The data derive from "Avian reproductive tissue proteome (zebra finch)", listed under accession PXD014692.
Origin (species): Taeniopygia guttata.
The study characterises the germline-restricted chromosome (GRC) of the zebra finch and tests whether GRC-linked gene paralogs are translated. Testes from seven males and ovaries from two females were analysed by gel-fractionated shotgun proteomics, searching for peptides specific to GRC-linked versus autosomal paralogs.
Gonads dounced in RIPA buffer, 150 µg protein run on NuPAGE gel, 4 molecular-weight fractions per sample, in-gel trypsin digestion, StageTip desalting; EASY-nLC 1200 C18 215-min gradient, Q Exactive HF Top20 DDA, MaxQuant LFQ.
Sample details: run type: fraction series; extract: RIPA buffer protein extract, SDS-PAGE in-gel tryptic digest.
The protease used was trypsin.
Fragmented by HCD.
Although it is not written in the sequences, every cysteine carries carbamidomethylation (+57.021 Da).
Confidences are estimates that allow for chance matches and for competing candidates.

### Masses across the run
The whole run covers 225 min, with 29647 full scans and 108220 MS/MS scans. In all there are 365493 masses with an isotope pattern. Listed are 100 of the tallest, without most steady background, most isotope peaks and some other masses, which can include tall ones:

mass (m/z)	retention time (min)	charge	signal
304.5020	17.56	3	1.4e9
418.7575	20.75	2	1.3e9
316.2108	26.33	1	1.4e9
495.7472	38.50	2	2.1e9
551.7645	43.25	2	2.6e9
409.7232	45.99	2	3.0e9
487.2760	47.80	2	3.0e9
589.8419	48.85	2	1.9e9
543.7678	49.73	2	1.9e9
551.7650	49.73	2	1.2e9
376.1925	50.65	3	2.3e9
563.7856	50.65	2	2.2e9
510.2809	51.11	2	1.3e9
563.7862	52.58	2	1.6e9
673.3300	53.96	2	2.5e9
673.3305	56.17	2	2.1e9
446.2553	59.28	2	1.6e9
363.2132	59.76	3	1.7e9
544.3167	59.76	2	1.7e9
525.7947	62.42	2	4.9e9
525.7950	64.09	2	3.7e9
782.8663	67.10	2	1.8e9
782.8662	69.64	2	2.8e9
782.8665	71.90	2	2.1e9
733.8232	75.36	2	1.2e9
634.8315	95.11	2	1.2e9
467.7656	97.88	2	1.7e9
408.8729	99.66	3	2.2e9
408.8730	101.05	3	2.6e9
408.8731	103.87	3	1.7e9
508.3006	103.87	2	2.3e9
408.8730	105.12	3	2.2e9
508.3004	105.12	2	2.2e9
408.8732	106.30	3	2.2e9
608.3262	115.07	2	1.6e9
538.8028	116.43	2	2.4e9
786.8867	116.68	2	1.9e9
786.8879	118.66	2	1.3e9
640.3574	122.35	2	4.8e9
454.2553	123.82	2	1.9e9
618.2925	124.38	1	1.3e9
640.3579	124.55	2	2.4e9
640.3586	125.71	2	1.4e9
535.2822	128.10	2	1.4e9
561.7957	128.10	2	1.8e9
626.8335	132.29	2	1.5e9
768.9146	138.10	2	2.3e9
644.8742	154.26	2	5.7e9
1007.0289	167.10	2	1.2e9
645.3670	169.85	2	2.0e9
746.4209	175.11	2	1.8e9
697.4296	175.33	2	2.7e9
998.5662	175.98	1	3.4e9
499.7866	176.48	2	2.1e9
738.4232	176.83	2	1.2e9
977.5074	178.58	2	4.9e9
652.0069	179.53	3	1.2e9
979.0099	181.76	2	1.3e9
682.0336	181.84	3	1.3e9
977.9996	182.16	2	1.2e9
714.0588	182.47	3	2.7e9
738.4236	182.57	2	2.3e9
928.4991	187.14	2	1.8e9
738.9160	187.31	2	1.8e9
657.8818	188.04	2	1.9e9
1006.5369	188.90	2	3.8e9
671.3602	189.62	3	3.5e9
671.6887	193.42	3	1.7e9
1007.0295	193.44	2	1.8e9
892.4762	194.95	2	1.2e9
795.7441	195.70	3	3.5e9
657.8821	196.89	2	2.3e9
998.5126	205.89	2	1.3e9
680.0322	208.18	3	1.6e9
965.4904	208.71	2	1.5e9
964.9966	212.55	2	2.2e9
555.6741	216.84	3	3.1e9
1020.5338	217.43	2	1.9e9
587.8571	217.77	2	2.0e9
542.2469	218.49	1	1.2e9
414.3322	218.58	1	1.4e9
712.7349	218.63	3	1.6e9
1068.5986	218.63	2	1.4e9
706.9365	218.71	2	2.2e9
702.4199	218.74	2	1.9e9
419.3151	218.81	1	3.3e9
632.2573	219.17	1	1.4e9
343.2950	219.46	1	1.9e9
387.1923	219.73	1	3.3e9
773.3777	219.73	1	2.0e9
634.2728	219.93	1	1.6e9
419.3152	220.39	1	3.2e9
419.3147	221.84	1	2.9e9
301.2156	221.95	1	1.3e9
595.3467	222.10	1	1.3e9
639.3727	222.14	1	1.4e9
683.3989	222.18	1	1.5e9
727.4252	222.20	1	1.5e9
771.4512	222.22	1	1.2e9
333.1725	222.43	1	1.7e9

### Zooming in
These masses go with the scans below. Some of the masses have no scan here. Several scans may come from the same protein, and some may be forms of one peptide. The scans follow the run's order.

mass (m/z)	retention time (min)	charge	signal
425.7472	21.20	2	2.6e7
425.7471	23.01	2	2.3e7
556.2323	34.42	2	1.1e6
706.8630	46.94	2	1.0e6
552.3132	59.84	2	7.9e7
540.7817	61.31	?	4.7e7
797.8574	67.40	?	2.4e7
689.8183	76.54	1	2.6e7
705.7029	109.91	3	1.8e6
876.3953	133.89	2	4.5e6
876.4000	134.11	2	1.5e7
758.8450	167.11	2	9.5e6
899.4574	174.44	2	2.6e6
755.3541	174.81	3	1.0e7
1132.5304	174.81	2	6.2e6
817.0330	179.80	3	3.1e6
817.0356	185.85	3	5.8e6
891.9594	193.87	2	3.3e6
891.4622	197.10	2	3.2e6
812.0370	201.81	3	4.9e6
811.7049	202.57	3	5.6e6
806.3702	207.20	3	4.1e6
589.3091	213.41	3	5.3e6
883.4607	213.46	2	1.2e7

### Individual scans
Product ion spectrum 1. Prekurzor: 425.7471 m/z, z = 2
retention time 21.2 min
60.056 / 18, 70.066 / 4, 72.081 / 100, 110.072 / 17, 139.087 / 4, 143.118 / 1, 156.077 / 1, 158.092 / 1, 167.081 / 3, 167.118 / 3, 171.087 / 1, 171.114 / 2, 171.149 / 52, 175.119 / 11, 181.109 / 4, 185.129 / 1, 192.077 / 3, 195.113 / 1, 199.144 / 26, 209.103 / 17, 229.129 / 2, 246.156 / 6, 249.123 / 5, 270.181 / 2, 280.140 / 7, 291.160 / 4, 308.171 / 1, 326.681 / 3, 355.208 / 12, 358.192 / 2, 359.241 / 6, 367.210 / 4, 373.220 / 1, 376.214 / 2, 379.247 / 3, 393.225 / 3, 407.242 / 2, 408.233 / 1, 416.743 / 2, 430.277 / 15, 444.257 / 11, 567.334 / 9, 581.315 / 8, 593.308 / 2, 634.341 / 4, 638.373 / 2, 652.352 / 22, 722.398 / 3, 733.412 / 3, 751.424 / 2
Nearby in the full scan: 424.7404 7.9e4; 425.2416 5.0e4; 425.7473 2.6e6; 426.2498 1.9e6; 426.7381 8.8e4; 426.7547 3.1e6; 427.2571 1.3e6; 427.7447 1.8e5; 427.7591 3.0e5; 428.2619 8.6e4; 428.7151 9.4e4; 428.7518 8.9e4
Best candidate: VVRSYAR (low, 40%) or something unlisted (low, 60%)
Source protein: A-kinase anchoring protein 11 (AKAP11, A0A674HIW0), if the peptide is right
Interpreted peaks: 175.12 (y1), 246.16 (y2), 652.35 (y5), 326.68 (y5²⁺), 751.42 (y6), 376.21 (y6²⁺), 199.14 (b2), 158.09 (y1-NH3), 229.13 (y2-NH3), 634.34 (y5-H2O), 733.41 (y6-H2O), 367.21 (y6-H2O²⁺), 171.15 (a2), 416.74 (precursor-H2O²⁺), 72.08 (immonium V)

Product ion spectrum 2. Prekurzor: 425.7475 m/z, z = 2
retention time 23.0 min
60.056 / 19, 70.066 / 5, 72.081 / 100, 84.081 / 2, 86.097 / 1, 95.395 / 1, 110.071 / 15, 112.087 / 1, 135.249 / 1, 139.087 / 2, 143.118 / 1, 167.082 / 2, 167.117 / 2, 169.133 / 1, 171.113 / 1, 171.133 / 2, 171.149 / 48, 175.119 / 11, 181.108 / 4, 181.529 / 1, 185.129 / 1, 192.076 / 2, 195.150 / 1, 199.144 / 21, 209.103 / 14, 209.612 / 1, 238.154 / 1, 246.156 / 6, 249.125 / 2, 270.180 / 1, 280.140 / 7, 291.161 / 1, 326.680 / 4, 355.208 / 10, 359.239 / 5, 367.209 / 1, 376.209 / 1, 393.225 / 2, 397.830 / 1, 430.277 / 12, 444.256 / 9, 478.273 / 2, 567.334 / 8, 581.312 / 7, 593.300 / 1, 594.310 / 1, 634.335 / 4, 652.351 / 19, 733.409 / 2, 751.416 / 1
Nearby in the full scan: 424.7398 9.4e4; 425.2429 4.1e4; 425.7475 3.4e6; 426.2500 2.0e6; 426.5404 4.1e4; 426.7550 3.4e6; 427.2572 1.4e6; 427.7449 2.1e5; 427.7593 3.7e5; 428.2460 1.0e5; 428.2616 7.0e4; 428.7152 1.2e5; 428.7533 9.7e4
Best candidate: no peptide assigned

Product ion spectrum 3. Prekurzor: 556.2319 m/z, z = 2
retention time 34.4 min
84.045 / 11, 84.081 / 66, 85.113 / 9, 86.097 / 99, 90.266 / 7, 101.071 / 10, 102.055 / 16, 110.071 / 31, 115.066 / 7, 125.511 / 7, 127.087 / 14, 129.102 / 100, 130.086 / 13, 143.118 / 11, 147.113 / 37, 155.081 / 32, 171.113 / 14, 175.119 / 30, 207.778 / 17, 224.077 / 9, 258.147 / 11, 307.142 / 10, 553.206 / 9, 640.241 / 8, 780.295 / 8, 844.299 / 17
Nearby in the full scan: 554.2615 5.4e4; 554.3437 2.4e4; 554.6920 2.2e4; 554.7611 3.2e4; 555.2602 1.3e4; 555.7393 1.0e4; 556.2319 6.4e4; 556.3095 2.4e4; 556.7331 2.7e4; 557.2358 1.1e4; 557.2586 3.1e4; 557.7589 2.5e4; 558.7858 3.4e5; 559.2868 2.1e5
Best candidate: LGPGM[Oxidation]SDMCK (high, 98%)
Source protein: Prosaposin (PSAP, A0A674HJJ5)
Interpreted peaks: 147.11 (y1), 307.14 (y2), 553.21 (y4), 640.24 (y5), 844.30 (y7), 171.11 (b2), 129.10 (y1-H2O), 130.09 (y1-NH3), 780.30 (y7-CH4SO), 143.12 (a2), 84.08 (immonium K-NH3), 86.10 (immonium L/I)

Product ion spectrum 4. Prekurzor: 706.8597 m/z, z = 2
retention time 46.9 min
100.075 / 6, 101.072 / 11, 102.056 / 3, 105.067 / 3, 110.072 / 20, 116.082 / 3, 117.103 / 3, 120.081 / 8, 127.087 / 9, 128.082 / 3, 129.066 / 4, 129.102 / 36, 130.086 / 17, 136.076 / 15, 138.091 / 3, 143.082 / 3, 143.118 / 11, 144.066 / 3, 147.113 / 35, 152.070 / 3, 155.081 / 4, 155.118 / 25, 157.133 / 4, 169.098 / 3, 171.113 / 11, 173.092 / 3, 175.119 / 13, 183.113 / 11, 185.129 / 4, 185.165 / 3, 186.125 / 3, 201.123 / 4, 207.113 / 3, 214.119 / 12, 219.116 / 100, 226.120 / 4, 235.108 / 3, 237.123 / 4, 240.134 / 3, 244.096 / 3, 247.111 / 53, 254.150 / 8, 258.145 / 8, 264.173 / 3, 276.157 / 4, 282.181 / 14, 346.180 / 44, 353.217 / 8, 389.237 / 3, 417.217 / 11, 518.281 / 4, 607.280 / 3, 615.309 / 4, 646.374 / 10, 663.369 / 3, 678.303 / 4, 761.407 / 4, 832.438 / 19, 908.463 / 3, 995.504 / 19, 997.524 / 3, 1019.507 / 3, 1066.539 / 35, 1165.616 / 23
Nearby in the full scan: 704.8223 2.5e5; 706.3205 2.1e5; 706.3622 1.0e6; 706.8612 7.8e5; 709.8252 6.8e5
Best candidate: M[Oxidation]VVAYADKELEK via the M+1 peak (high, 99%)
Source protein: Prosaposin (PSAP, A0A674HJJ5)
Interpreted peaks: 147.11 (y1), 276.16 (y2), 389.24 (y3), 518.28 (y4), 646.37 (y5), 761.41 (y6), 832.44 (y7), 995.50 (y8), 1066.54 (y9), 1165.62 (y10), 247.11 (b2), 346.18 (b3), 417.22 (b4), 129.10 (y1-H2O), 130.09 (y1-NH3), 258.15 (y2-H2O), 183.11 (b2-CH4SO), 282.18 (b3-CH4SO), 353.22 (b4-CH4SO), 219.12 (a2), 143.12 (int(VA-CO)), 171.11 (int(VA)), 207.11 (int(AY-CO)), 235.11 (int(AY)), 102.06 (immonium E), 136.08 (immonium Y)

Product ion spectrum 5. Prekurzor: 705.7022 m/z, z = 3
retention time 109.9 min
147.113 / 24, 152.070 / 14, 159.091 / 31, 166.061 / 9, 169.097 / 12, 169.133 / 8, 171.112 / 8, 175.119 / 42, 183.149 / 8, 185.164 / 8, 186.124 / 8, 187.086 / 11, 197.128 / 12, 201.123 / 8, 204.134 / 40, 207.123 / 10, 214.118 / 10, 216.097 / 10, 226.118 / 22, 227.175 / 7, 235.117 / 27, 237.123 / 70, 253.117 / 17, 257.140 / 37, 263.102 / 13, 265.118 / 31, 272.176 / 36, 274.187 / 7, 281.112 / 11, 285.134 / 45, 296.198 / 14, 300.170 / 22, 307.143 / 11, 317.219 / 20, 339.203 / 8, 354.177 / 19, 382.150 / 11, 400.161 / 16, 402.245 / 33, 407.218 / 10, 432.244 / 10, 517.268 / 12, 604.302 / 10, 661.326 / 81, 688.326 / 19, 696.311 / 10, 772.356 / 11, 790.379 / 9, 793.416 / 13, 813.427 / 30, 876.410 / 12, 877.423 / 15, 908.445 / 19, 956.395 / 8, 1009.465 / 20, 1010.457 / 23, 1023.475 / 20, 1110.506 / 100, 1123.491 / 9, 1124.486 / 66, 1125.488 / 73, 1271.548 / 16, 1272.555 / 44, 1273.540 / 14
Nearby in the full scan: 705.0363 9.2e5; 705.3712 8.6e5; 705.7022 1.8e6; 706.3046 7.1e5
Best candidate: LPQQPVVVKPAGGFCDICK via the M+2 peak (low, 55%) or something unlisted (low, 45%)
Source protein: Prosaposin (PSAP, A0A674HJJ5), if the peptide is right
Interpreted peaks: 147.11 (y1), 307.14 (y2), 956.40 (y8), 1124.49 (y10), 339.20 (b3), 183.15 (a2), 1125.49 (y10 13C)

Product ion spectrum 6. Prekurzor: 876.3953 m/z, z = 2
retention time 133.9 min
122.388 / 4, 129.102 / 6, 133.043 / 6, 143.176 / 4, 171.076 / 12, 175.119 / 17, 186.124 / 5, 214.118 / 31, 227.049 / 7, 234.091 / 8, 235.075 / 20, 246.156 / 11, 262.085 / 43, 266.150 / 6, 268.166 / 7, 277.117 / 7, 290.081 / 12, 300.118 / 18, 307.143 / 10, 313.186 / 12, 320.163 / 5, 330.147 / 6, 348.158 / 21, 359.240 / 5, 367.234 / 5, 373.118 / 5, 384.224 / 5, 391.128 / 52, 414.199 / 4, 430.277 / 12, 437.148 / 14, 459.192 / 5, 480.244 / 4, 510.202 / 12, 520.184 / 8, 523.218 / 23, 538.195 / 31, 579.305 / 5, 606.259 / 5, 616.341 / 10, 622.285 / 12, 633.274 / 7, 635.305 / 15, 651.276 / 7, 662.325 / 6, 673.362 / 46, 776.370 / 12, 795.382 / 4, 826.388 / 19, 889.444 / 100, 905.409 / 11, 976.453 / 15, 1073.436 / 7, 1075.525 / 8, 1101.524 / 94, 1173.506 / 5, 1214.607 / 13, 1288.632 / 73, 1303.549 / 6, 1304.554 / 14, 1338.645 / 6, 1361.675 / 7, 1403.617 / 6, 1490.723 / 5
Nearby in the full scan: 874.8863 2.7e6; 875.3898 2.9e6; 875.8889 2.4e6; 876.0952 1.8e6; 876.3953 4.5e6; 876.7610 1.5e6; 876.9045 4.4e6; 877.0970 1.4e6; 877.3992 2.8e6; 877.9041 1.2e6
Best candidate: TCEFLPDPGLVSECK (fairly high, 90%)
Source protein: Prosaposin (PSAP, A0A674HJJ5)
Interpreted peaks: 307.14 (y2), 523.22 (y4), 622.29 (y5), 889.44 (y8), 1101.52 (y10), 1214.61 (y11), 1361.68 (y12), 1490.72 (y13), 262.09 (b2), 391.13 (b3), 538.20 (b4), 651.28 (b5), 129.10 (y1-H2O), 373.12 (b3-H2O), 520.18 (b4-H2O), 633.27 (b5-H2O), 234.09 (a2), 510.20 (a4), 268.17 (int(PGL)), 277.12 (int(EF)), 290.08 (int(CE)), 367.23 (int(PGLV)), 437.15 (int(CEF)), 480.24 (int(PDPGL)), 133.04 (immonium C(cam))

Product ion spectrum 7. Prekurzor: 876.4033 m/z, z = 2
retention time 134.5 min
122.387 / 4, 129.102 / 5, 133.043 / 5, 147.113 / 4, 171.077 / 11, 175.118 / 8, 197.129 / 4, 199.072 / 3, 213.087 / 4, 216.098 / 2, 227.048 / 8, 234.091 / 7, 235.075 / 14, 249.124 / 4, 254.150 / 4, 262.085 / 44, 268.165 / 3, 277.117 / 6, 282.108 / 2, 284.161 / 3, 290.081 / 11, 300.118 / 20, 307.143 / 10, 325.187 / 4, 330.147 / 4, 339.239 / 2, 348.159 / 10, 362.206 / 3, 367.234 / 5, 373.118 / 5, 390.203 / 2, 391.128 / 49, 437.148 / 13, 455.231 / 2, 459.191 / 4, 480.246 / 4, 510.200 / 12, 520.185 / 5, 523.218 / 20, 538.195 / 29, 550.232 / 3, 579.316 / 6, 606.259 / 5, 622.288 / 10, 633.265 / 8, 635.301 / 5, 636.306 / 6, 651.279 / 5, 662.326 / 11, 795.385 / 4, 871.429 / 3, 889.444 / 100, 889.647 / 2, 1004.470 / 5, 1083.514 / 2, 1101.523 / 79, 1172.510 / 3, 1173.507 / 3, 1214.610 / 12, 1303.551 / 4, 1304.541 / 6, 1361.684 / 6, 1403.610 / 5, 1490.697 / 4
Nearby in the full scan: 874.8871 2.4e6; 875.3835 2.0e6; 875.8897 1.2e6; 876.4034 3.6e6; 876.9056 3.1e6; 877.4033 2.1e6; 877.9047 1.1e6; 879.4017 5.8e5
The same precursor as scan 6. The peaks in common include that scan's b5, y2, y4, y5, y8, y10, y11 and y12.
Best candidate: TCEFLPDPGLVSECK (high, 99%)
Source protein: Prosaposin (PSAP, A0A674HJJ5)
Interpreted peaks: 147.11 (y1), 307.14 (y2), 523.22 (y4), 622.29 (y5), 889.44 (y8), 1004.47 (y9), 1101.52 (y10), 1214.61 (y11), 1361.68 (y12), 262.09 (b2), 391.13 (b3), 538.20 (b4), 651.28 (b5), 129.10 (y1-H2O), 871.43 (y8-H2O), 1083.51 (y10-H2O), 373.12 (b3-H2O), 520.19 (b4-H2O), 633.27 (b5-H2O), 234.09 (a2), 510.20 (a4), 213.09 (int(PD)), 249.12 (int(EF-CO)), 268.17 (int(PGL)), 277.12 (int(EF)), 290.08 (int(CE)), 367.23 (int(PGLV)), 390.20 (int(EFL)), 437.15 (int(CEF)), 480.25 (int(PDPGL)), 550.23 (int(CEFL)), 579.32 (int(PDPGLV)), 133.04 (immonium C(cam))

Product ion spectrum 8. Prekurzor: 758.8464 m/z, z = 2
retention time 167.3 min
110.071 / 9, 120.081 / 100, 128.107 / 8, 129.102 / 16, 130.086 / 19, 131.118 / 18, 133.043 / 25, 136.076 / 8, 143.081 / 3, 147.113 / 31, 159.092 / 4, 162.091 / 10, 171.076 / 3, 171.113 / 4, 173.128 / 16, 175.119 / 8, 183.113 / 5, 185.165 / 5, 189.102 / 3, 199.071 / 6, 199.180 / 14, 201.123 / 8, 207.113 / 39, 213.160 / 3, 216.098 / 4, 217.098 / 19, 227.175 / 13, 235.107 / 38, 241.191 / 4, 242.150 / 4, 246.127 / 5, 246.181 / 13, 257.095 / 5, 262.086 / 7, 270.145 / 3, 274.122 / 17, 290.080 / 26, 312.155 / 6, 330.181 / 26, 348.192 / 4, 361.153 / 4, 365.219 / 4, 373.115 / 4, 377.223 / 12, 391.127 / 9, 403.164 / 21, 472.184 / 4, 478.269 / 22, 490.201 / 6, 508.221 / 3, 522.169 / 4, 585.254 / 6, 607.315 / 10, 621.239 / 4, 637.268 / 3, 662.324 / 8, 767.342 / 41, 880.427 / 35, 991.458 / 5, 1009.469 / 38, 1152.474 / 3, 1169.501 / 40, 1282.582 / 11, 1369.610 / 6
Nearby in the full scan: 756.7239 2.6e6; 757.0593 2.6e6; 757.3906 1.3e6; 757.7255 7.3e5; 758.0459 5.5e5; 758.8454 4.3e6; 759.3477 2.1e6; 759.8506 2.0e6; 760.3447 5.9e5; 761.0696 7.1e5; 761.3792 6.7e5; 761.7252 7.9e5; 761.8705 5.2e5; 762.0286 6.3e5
Best candidate: FSLCEICETMVK (high, 99%)
Source protein: Prosaposin (PSAP, A0A674HJJ5)
Interpreted peaks: 147.11 (y1), 246.18 (y2), 377.22 (y3), 478.27 (y4), 607.32 (y5), 767.34 (y6), 880.43 (y7), 1009.47 (y8), 1169.50 (y9), 585.25 (y9²⁺), 1282.58 (y10), 1369.61 (y11), 235.11 (b2), 348.19 (b3), 508.22 (b4), 637.27 (b5), 129.10 (y1-H2O), 130.09 (y1-NH3), 991.46 (y8-H2O), 1152.47 (y9-NH3), 217.10 (b2-H2O), 330.18 (b3-H2O), 207.11 (a2), 173.13 (int(SL-CO)), 183.11 (int(SL-H2O)), 201.12 (int(SL)), 246.13 (int(LC-CO)), 262.09 (int(CE-CO)), 274.12 (int(LC)), 290.08 (int(CE)), 361.15 (int(SLC)), 373.12 (int(CET-H2O)), 391.13 (int(CET)), 403.16 (int(LCE)), 522.17 (int(CETM)), 120.08 (immonium F), 133.04 (immonium C(cam))

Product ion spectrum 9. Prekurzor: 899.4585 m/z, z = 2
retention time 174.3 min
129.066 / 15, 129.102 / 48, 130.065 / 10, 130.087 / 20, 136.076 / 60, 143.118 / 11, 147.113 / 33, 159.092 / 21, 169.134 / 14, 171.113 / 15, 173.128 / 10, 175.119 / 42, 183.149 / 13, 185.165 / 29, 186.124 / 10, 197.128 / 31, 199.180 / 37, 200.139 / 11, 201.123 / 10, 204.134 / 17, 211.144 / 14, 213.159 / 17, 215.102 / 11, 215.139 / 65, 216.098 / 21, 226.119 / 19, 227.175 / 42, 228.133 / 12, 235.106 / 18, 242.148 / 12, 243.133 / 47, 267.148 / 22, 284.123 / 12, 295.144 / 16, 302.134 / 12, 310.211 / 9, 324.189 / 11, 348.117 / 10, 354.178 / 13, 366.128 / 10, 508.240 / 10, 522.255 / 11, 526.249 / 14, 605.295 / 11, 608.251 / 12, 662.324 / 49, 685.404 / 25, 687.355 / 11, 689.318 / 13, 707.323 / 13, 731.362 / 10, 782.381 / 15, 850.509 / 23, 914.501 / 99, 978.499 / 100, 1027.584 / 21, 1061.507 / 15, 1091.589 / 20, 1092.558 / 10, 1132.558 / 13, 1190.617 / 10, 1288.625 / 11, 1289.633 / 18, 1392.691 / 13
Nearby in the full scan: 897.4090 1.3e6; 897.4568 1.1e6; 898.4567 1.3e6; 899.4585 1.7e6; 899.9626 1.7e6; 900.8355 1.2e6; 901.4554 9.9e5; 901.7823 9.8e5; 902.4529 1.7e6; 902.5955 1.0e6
Best candidate: EIVDSYLPVIM[Oxidation]DM[Oxidation]IK (fairly high, 90%)
Source protein: Prosaposin (PSAP, A0A674HJJ5)
Interpreted peaks: 147.11 (y1), 522.26 (y4), 782.38 (y6), 978.50 (y8), 1091.59 (y9), 243.13 (b2), 707.32 (b6), 129.10 (y1-H2O), 130.09 (y1-NH3), 605.30 (y5-CH4SO), 914.50 (y8-CH4SO), 1027.58 (y9-CH4SO), 324.19 (b3-H2O), 526.25 (b5-H2O), 689.32 (b6-H2O), 215.14 (a2), 284.12 (int(VDS-H2O)), 302.13 (int(VDS)), 310.21 (int(LPV)), 348.12 (int(DSY-H2O)), 366.13 (int(DSY)), 136.08 (immonium Y)

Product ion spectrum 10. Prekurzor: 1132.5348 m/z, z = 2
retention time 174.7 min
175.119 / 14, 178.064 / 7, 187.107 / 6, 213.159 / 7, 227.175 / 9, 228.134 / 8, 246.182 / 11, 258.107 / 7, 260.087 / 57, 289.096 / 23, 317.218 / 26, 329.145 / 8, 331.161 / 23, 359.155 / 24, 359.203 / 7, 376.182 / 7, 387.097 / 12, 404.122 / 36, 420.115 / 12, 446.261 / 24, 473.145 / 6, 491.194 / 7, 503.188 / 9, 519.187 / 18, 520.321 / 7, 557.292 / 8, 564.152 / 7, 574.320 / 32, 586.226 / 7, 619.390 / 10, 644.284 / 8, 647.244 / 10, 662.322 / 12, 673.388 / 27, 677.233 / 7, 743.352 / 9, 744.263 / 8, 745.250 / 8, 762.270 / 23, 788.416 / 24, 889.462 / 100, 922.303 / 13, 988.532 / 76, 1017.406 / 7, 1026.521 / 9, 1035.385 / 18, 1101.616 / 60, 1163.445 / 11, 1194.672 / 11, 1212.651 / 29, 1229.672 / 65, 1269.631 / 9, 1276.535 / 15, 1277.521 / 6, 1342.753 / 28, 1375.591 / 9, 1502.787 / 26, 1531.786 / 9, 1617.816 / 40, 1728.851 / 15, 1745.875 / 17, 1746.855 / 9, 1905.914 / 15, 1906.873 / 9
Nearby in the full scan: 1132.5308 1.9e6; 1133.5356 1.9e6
Best candidate: SGDVCQDCIQLVTDVQEAVK (high, 99%)
Source protein: Prosaposin (PSAP, A0A674HJJ5)
Interpreted peaks: 246.18 (y2), 317.22 (y3), 446.26 (y4), 574.32 (y5), 673.39 (y6), 788.42 (y7), 889.46 (y8), 988.53 (y9), 1101.62 (y10), 1229.67 (y11), 1342.75 (y12), 1502.79 (y13), 1617.82 (y14), 1745.88 (y15), 1905.91 (y16), 260.09 (b3), 359.16 (b4), 519.19 (b5), 647.24 (b6), 762.27 (b7), 922.30 (b8), 1035.39 (b9), 1163.45 (b10), 1276.54 (b11), 1375.59 (b12), 557.29 (y5-NH3), 1212.65 (y11-NH3), 1728.85 (y15-NH3), 744.26 (b7-H2O), 745.25 (b7-NH3), 331.16 (a4), 491.19 (a5), 213.16 (int(LV)), 228.13 (int(VQ)), 258.11 (int(QE)), 289.10 (int(CQ)), 329.15 (int(QEA)), 404.12 (int(CQD)), 564.15 (int(CQDC))

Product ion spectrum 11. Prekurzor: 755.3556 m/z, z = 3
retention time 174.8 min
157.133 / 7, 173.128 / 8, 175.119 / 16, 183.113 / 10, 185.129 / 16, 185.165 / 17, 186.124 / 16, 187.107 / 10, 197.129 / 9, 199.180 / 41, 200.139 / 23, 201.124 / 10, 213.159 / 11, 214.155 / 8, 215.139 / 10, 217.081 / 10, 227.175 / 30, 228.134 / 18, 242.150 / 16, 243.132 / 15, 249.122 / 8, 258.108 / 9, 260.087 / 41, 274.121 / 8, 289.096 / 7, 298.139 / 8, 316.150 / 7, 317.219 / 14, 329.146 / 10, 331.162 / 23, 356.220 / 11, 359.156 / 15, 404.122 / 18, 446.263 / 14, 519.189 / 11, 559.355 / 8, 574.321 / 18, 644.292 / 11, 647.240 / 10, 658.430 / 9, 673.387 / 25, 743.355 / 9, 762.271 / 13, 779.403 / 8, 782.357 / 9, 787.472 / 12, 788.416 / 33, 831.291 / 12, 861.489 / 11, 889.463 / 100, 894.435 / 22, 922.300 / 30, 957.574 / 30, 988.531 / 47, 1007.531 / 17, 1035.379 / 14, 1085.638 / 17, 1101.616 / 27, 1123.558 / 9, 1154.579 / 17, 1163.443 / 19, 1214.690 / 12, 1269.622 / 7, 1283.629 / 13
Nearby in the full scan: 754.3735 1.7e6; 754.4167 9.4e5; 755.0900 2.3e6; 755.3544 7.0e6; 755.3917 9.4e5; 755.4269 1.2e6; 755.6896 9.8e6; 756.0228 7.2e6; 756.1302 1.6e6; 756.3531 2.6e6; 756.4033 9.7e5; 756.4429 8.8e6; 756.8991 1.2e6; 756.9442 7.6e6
Same neutral mass as scan 10, at another charge and at about the same time. Recurring here: scan 10's y3, y4, y5, y6, y7, y8, y9 and y10.
Best candidate: SGDVCQDCIQLVTDVQEAVK (high, 99%)
Source protein: Prosaposin (PSAP, A0A674HJJ5)
Interpreted peaks: 317.22 (y3), 446.26 (y4), 574.32 (y5), 673.39 (y6), 788.42 (y7), 889.46 (y8), 988.53 (y9), 1101.62 (y10), 260.09 (b3), 359.16 (b4), 519.19 (b5), 647.24 (b6), 762.27 (b7), 922.30 (b8), 1035.38 (b9), 1163.44 (b10), 331.16 (a4), 173.13 (int(VT-CO)), 183.11 (int(VT-H2O)), 185.17 (int(LV-CO)), 200.14 (int(VQ-CO)), 201.12 (int(VT)), 213.16 (int(LV)), 214.16 (int(IQ-CO)), 217.08 (int(TD)), 228.13 (int(VQ)), 242.15 (int(IQ)), 258.11 (int(QE)), 274.12 (int(CI)), 289.10 (int(CQ)), 298.14 (int(VTD-H2O)), 316.15 (int(VTD)), 329.15 (int(QEA)), 404.12 (int(CQD))

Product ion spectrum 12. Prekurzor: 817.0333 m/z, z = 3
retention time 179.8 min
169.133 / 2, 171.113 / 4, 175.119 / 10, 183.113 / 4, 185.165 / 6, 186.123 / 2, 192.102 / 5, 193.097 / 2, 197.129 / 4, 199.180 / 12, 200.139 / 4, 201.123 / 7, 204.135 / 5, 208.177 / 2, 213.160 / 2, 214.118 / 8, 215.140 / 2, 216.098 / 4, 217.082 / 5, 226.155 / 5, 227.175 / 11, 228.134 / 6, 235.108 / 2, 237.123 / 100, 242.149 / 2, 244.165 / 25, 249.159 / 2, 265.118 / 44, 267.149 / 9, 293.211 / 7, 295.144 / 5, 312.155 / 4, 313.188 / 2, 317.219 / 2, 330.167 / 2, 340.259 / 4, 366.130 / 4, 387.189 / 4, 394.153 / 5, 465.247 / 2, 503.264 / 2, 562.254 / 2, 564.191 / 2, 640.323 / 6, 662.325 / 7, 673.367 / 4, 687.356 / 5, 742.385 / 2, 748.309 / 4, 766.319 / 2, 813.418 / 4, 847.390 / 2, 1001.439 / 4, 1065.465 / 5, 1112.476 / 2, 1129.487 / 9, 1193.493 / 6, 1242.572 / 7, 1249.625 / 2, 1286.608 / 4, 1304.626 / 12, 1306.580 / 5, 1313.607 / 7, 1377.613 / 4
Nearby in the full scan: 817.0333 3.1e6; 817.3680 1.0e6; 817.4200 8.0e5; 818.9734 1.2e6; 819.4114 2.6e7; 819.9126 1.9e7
Best candidate: TYISEYSDLAIQM[Oxidation]M[Oxidation]MHMQPK (very low, 35%) or TYISEYSDLAIQM[Oxidation]MM[Oxidation]HMQPK (very low, 30%) or TYISEYSDLAIQMM[Oxidation]M[Oxidation]HMQPK (very low, 20%)
Source protein: Prosaposin (PSAP, A0A674HJJ5)
Interpreted peaks, taking the likeliest candidate: 244.17 (y2), 503.26 (y4), 640.32 (y5), 1193.49 (y9), 1306.58 (y10), 1377.61 (y11), 265.12 (b2), 226.16 (y2-H2O), 312.16 (y5-NH3²⁺), 1001.44 (y8-CH4SO), 1129.49 (y9-CH4SO), 1242.57 (y10-CH4SO), 1313.61 (y11-CH4SO), 237.12 (a2), 183.11 (int(IS-H2O)), 201.12 (int(IS)), 217.08 (int(SE)), 242.15 (int(IQ)), 313.19 (int(AIQ)), 330.17 (int(ISE)), 366.13 (int(YSD)), 387.19 (int(SDLA))

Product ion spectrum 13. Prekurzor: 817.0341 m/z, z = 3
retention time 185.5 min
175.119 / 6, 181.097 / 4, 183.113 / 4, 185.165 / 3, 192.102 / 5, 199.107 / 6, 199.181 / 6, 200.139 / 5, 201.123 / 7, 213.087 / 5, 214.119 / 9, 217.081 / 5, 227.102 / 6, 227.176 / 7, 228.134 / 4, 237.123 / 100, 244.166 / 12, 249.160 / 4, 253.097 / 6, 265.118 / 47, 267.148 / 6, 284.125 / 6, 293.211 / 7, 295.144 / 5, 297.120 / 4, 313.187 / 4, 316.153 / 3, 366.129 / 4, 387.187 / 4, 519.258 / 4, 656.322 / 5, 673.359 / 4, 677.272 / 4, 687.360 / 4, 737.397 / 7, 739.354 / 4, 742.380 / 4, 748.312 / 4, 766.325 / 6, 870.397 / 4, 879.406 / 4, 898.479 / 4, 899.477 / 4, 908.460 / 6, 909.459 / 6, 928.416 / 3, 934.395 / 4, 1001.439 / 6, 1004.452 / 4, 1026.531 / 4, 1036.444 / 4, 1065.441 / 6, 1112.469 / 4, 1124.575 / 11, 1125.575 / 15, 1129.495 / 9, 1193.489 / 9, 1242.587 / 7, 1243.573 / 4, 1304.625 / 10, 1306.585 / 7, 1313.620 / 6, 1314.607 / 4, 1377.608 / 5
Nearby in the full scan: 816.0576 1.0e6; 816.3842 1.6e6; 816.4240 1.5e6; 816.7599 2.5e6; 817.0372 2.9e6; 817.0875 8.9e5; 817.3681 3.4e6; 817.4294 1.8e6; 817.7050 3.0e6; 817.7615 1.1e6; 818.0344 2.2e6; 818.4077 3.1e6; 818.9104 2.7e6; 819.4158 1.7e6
Best candidate: TYISEYSDLAIQMMM[Oxidation]HM[Oxidation]QPK (low, 50%) or TYISEYSDLAIQMM[Oxidation]MHM[Oxidation]QPK (low, 45%)
Source protein: Prosaposin (PSAP, A0A674HJJ5)
Interpreted peaks, taking the likeliest candidate: 244.17 (y2), 519.26 (y4), 656.32 (y5), 934.40 (y7), 1065.44 (y8), 1193.49 (y9), 1306.59 (y10), 1377.61 (y11), 928.42 (y15²⁺), 1036.44 (y17²⁺), 265.12 (b2), 739.35 (y6-CH4SO), 870.40 (y7-CH4SO), 1001.44 (y8-CH4SO), 1129.50 (y9-CH4SO), 1242.59 (y10-CH4SO), 1313.62 (y11-CH4SO), 1004.45 (y17-CH4SO²⁺), 237.12 (a2), 183.11 (int(IS-H2O)), 201.12 (int(IS)), 217.08 (int(SE)), 313.19 (int(AIQ)), 316.15 (int(SDL)), 366.13 (int(YSD)), 387.19 (int(SDLA))

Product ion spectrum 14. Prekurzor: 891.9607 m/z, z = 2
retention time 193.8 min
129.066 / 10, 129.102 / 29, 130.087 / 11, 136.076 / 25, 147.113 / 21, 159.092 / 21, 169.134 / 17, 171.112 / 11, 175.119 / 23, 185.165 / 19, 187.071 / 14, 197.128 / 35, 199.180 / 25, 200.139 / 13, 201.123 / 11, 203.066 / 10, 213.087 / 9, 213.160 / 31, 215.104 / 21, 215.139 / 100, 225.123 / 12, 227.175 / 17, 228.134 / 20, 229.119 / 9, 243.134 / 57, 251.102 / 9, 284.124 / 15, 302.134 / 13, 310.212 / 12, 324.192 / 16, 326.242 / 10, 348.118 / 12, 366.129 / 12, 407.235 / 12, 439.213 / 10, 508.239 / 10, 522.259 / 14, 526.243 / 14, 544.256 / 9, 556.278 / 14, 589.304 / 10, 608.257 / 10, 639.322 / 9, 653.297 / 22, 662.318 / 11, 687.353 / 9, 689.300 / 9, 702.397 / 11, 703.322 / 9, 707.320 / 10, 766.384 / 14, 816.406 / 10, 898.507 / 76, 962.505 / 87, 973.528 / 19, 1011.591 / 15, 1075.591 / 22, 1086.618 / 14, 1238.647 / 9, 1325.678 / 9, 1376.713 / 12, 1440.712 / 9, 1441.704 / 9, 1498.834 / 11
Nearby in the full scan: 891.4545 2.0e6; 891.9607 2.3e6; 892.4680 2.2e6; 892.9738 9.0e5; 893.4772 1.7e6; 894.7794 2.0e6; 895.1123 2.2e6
Best candidate: EIVDSYLPVIMDM[Oxidation]IK via the M+1 peak (high, 99%)
Source protein: Prosaposin (PSAP, A0A674HJJ5)
Interpreted peaks: 147.11 (y1), 407.24 (y3), 522.26 (y4), 653.30 (y5), 766.38 (y6), 962.51 (y8), 1075.59 (y9), 1238.65 (y10), 1325.68 (y11), 1440.71 (y12), 243.13 (b2), 544.26 (b5), 707.32 (b6), 129.10 (y1-H2O), 130.09 (y1-NH3), 589.30 (y5-CH4SO), 898.51 (y8-CH4SO), 1011.59 (y9-CH4SO), 1376.71 (y12-CH4SO), 225.12 (b2-H2O), 324.19 (b3-H2O), 439.21 (b4-H2O), 526.24 (b5-H2O), 215.14 (a2), 169.13 (int(PV-CO)), 185.17 (int(IV-CO)), 197.13 (int(PV)), 203.07 (int(DS)), 213.16 (int(IV)), 215.10 (int(VD)), 251.10 (int(SY)), 284.12 (int(VDS-H2O)), 302.13 (int(VDS)), 310.21 (int(LPV)), 348.12 (int(DSY-H2O)), 366.13 (int(DSY)), 556.28 (int(PVIMD)), 136.08 (immonium Y), 1441.70 (y12 13C)

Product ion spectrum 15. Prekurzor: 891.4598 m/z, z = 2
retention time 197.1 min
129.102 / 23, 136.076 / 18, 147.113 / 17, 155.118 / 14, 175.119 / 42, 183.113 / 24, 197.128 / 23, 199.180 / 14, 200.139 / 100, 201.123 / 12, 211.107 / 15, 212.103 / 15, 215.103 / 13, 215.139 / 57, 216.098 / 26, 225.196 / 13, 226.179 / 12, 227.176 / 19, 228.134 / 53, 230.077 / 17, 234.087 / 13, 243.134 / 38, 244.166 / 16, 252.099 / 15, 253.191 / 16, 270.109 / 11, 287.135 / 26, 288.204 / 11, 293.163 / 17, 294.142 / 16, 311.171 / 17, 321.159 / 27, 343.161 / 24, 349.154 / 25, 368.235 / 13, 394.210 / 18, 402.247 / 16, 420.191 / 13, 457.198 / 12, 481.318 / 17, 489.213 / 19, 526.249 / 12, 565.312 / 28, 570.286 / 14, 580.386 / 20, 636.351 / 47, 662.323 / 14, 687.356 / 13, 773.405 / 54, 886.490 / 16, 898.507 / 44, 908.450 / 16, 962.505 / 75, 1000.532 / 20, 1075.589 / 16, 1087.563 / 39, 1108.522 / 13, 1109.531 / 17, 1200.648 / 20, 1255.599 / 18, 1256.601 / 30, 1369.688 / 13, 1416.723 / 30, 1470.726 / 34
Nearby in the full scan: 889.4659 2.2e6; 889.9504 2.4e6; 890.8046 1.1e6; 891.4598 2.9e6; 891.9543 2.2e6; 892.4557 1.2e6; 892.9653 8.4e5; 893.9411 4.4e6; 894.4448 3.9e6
Relative to scan 9, the neutral mass is about 16.00 Da lighter. Recurring here: that scan's b2 and y1. Shifted by that mass: that scan's y8 to 962.51, y9 to 1075.59.
Best candidate: EIVDSYLPVIM[Oxidation]DMIK (low, 55%) or EIVDSYLPVIMDM[Oxidation]IK (very low, 35%)
Source protein: Prosaposin (PSAP, A0A674HJJ5)
Interpreted peaks, taking the likeliest candidate: 147.11 (y1), 962.51 (y8), 1075.59 (y9), 243.13 (b2), 129.10 (y1-H2O), 898.51 (y8-CH4SO), 526.25 (b5-H2O), 215.14 (a2), 136.08 (immonium Y)

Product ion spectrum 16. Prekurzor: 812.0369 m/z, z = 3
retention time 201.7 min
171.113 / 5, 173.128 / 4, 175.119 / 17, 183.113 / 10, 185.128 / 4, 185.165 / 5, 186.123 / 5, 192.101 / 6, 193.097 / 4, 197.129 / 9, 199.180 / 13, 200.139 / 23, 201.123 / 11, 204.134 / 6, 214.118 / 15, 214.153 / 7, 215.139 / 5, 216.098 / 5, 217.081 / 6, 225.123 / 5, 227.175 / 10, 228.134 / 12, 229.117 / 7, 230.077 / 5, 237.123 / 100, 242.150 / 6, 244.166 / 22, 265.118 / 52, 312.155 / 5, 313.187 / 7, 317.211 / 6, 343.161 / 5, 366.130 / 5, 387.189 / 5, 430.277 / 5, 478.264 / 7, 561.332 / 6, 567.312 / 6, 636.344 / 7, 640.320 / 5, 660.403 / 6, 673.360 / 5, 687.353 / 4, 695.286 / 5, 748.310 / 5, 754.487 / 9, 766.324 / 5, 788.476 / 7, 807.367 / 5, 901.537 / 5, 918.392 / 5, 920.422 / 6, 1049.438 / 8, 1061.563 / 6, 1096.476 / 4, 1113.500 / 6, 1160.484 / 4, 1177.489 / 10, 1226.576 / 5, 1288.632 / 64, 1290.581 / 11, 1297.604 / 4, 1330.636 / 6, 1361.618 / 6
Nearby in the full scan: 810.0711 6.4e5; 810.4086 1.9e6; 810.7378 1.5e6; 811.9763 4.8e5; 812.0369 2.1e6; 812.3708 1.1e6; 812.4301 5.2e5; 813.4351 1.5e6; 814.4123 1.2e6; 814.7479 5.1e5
Best candidate: TYISEYSDLAIQMMM[Oxidation]HMQPK via the M+1 peak (low, 45%) or TYISEYSDLAIQMM[Oxidation]MHMQPK via the M+1 peak (very low, 35%) or something unlisted (very low, 20%)
Source protein: Prosaposin (PSAP, A0A674HJJ5)
Interpreted peaks, taking the likeliest candidate: 244.17 (y2), 640.32 (y5), 918.39 (y7), 1049.44 (y8), 1177.49 (y9), 1290.58 (y10), 1361.62 (y11), 920.42 (y15²⁺), 265.12 (b2), 312.16 (y5-NH3²⁺), 1113.50 (y9-CH4SO), 1226.58 (y10-CH4SO), 237.12 (a2), 313.19 (int(AIQ)), 366.13 (int(YSD)), 387.19 (int(SDLA))

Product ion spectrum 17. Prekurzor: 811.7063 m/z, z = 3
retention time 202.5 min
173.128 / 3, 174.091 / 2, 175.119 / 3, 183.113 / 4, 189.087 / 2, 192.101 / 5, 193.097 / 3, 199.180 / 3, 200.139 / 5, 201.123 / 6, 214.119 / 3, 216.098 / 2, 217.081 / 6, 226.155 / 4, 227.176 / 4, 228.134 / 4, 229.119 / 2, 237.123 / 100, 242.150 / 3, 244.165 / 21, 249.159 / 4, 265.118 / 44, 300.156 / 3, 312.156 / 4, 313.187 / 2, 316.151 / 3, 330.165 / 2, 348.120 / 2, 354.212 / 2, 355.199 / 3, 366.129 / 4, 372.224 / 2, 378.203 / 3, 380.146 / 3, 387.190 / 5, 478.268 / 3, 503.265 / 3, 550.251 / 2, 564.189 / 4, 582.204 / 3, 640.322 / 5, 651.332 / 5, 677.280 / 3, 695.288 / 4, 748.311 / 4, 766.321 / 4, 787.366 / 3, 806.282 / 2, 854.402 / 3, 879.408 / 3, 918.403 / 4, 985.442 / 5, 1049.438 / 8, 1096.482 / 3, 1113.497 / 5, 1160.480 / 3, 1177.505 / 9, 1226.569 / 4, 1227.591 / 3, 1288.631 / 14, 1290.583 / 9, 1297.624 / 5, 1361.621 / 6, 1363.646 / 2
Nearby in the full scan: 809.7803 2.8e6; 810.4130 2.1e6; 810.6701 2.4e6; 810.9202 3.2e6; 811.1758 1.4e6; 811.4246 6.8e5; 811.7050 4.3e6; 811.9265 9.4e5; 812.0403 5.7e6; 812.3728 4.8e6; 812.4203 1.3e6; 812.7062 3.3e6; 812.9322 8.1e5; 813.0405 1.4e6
Best candidate: TYISEYSDLAIQMMM[Oxidation]HMQPK (fairly high, 90%) or TYISEYSDLAIQMM[Oxidation]MHMQPK (very low, 10%)
Source protein: Prosaposin (PSAP, A0A674HJJ5)
Interpreted peaks, taking the likeliest candidate: 244.17 (y2), 372.22 (y3), 503.27 (y4), 640.32 (y5), 787.37 (y6), 918.40 (y7), 1049.44 (y8), 1177.51 (y9), 1290.58 (y10), 1361.62 (y11), 265.12 (b2), 378.20 (b3), 226.16 (y2-H2O), 354.21 (y3-H2O), 355.20 (y3-NH3), 312.16 (y5-NH3²⁺), 854.40 (y7-CH4SO), 985.44 (y8-CH4SO), 1113.50 (y9-CH4SO), 1160.48 (y9-NH3), 1297.62 (y11-CH4SO), 237.12 (a2), 173.13 (int(IS-CO)), 183.11 (int(IS-H2O)), 189.09 (int(SE-CO)), 201.12 (int(IS)), 217.08 (int(SE)), 229.12 (int(DL)), 242.15 (int(IQ)), 300.16 (int(DLA)), 313.19 (int(AIQ)), 316.15 (int(SDL)), 330.17 (int(ISE)), 348.12 (int(YSD-H2O)), 366.13 (int(YSD)), 380.15 (int(SEY)), 387.19 (int(SDLA))

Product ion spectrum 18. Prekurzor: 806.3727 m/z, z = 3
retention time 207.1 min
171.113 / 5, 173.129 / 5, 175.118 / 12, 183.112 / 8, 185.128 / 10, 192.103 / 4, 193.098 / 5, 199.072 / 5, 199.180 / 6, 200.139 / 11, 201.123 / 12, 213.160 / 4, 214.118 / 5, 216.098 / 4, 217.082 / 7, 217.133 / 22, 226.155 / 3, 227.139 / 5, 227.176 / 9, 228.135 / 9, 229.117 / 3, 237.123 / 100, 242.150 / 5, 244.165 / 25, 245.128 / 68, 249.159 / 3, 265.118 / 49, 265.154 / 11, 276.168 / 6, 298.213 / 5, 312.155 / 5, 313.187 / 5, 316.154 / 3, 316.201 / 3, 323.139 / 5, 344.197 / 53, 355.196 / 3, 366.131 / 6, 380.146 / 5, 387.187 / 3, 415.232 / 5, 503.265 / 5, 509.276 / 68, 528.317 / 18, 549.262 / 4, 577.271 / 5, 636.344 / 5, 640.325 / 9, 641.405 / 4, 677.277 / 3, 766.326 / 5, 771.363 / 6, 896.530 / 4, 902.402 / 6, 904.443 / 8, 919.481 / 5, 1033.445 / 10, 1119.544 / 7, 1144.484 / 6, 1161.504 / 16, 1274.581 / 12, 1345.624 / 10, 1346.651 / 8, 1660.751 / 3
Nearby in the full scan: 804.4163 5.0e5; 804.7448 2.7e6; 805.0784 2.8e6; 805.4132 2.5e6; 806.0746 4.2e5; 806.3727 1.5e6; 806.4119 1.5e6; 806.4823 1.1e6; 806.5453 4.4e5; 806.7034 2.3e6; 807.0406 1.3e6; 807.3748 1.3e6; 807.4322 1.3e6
Compared with scan 17, the neutral mass is about 16.00 Da lighter. Recurring here: that scan's b2, y2, y4 and y5. Moved by the same mass: that scan's y6 to 771.36, y7 to 902.40, y8 to 1033.45, y9 to 1161.50, y10 to 1274.58.
Best candidate: TYISEYSDLAIQMMMHMQPK (high, 99%)
Source protein: Prosaposin (PSAP, A0A674HJJ5)
Interpreted peaks: 244.17 (y2), 503.27 (y4), 640.33 (y5), 771.36 (y6), 902.40 (y7), 1033.45 (y8), 1161.50 (y9), 1274.58 (y10), 1345.62 (y11), 265.12 (b2), 226.16 (y2-H2O), 227.14 (y2-NH3), 355.20 (y3-NH3), 312.16 (y5-NH3²⁺), 1144.48 (y9-NH3), 237.12 (a2), 298.21 (int(LAI)), 313.19 (int(AIQ)), 366.13 (int(YSD)), 380.15 (int(SEY)), 387.19 (int(SDLA))

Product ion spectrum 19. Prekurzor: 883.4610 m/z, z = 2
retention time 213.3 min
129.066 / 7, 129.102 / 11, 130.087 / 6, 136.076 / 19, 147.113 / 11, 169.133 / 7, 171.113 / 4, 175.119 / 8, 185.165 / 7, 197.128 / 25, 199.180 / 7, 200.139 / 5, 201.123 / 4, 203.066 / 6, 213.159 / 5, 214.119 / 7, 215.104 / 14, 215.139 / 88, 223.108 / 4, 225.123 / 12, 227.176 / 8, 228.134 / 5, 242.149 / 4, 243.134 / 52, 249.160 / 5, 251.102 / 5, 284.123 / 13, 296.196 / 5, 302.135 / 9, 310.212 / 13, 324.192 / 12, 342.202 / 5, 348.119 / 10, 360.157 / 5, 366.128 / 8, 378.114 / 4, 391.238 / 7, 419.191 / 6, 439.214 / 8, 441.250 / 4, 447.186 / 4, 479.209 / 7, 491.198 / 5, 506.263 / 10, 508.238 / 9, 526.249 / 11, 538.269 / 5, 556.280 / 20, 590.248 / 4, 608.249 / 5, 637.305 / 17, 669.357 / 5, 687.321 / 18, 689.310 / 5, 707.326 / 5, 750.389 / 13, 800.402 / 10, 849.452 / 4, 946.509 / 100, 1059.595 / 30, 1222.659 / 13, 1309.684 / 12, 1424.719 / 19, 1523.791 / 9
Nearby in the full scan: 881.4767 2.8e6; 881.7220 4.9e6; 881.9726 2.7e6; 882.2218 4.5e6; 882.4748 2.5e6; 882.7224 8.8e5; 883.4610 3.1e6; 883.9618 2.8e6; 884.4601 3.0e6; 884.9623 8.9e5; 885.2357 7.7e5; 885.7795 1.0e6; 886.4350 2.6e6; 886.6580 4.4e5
Compared with scan 9, this peptide measures about 31.99 Da lighter. Shared peaks include that scan's b2, b6 and y1. Shifted by that mass: that scan's y6 to 750.39, y8 to 946.51, y9 to 1059.60.
Best candidate: EIVDSYLPVIMDMIK (high, 99%)
Source protein: Prosaposin (PSAP, A0A674HJJ5)
Interpreted peaks: 147.11 (y1), 391.24 (y3), 506.26 (y4), 637.31 (y5), 750.39 (y6), 849.45 (y7), 946.51 (y8), 1059.60 (y9), 1222.66 (y10), 1309.68 (y11), 1424.72 (y12), 1523.79 (y13), 243.13 (b2), 342.20 (b3), 707.33 (b6), 129.10 (y1-H2O), 130.09 (y1-NH3), 225.12 (b2-H2O), 324.19 (b3-H2O), 439.21 (b4-H2O), 526.25 (b5-H2O), 689.31 (b6-H2O), 215.14 (a2), 169.13 (int(PV-CO)), 185.17 (int(IV-CO)), 197.13 (int(PV)), 203.07 (int(DS)), 213.16 (int(IV)), 215.10 (int(VD)), 223.11 (int(SY-CO)), 251.10 (int(SY)), 284.12 (int(VDS-H2O)), 302.14 (int(VDS)), 310.21 (int(LPV)), 348.12 (int(DSY-H2O)), 360.16 (int(IMD)), 366.13 (int(DSY)), 378.11 (int(MDM)), 441.25 (int(PVIM)), 491.20 (int(IMDM)), 556.28 (int(PVIMD)), 687.32 (int(PVIMDM)), 136.08 (immonium Y)

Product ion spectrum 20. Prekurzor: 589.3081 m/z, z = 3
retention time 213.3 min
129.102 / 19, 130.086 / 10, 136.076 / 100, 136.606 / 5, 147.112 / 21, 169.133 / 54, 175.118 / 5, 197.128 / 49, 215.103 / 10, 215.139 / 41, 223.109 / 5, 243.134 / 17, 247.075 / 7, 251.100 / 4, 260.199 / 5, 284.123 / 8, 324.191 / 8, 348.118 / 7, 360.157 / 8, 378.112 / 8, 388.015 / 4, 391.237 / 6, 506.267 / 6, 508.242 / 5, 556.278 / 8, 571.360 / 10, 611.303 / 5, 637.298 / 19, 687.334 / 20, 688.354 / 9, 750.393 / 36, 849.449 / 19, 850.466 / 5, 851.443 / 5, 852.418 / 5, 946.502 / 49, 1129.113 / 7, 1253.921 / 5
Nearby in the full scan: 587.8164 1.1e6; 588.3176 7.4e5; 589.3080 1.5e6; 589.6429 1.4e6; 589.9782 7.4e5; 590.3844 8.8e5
The same neutral mass as scan 19, at another charge and at about the same time. Recurring here: scan 19's b2, y1, y3, y4, y5, y6, y7 and y8.
Best candidate: EIVDSYLPVIMDMIK (high, 99%)
Source protein: Prosaposin (PSAP, A0A674HJJ5)
Interpreted peaks: 147.11 (y1), 260.20 (y2), 391.24 (y3), 506.27 (y4), 637.30 (y5), 750.39 (y6), 849.45 (y7), 946.50 (y8), 243.13 (b2), 129.10 (y1-H2O), 130.09 (y1-NH3), 324.19 (b3-H2O), 215.14 (a2), 169.13 (int(PV-CO)), 197.13 (int(PV)), 215.10 (int(VD)), 247.08 (int(MD)), 360.16 (int(IMD)), 378.11 (int(MDM)), 556.28 (int(PVIMD)), 136.08 (immonium Y)

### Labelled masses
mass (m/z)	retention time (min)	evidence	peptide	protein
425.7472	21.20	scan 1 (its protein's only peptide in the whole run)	VVRSYAR (only a guess)	AKAP11, if the peptide is right (rests on one peptide)
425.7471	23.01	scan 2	unknown	-
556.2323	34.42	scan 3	LGPGM[Oxidation]SDMCK	PSAP
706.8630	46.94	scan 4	M[Oxidation]VVAYADKELEK via the M+1 peak	PSAP
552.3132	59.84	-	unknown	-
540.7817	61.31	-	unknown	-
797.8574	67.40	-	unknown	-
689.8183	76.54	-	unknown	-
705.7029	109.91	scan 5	LPQQPVVVKPAGGFCDICK via the M+2 peak (uncertain)	PSAP, if the peptide is right
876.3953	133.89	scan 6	TCEFLPDPGLVSECK	PSAP
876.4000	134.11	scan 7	TCEFLPDPGLVSECK	PSAP
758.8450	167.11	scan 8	FSLCEICETMVK	PSAP
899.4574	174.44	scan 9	EIVDSYLPVIM[Oxidation]DM[Oxidation]IK	PSAP
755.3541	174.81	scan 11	SGDVCQDCIQLVTDVQEAVK	PSAP
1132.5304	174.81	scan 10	SGDVCQDCIQLVTDVQEAVK	PSAP
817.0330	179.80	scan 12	TYISEYSDLAIQM[Oxidation]M[Oxidation]MHMQPK (site uncertain)	PSAP
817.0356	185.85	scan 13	TYISEYSDLAIQMMM[Oxidation]HM[Oxidation]QPK (site uncertain)	PSAP
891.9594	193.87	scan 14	EIVDSYLPVIMDM[Oxidation]IK via the M+1 peak	PSAP
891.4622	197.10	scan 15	EIVDSYLPVIM[Oxidation]DMIK (site uncertain)	PSAP
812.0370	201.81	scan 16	TYISEYSDLAIQMMM[Oxidation]HMQPK via the M+1 peak (site uncertain)	PSAP
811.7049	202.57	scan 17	TYISEYSDLAIQMMM[Oxidation]HMQPK (site uncertain)	PSAP
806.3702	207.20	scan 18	TYISEYSDLAIQMMMHMQPK	PSAP
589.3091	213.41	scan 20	EIVDSYLPVIMDMIK	PSAP
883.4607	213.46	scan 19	EIVDSYLPVIMDMIK	PSAP

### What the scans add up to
- Scans 3, 4, 6, 7, 8, 9, 10, 11, 12, 13, 14, 15, 16, 17, 18, 19 and 20: 7 peptides of Prosaposin (PSAP, A0A674HJJ5). These scans cover residues 118-147, 217-236, 256-285, 329-340 and 429-440 of its 539 residues. Scan 5 may belong here too.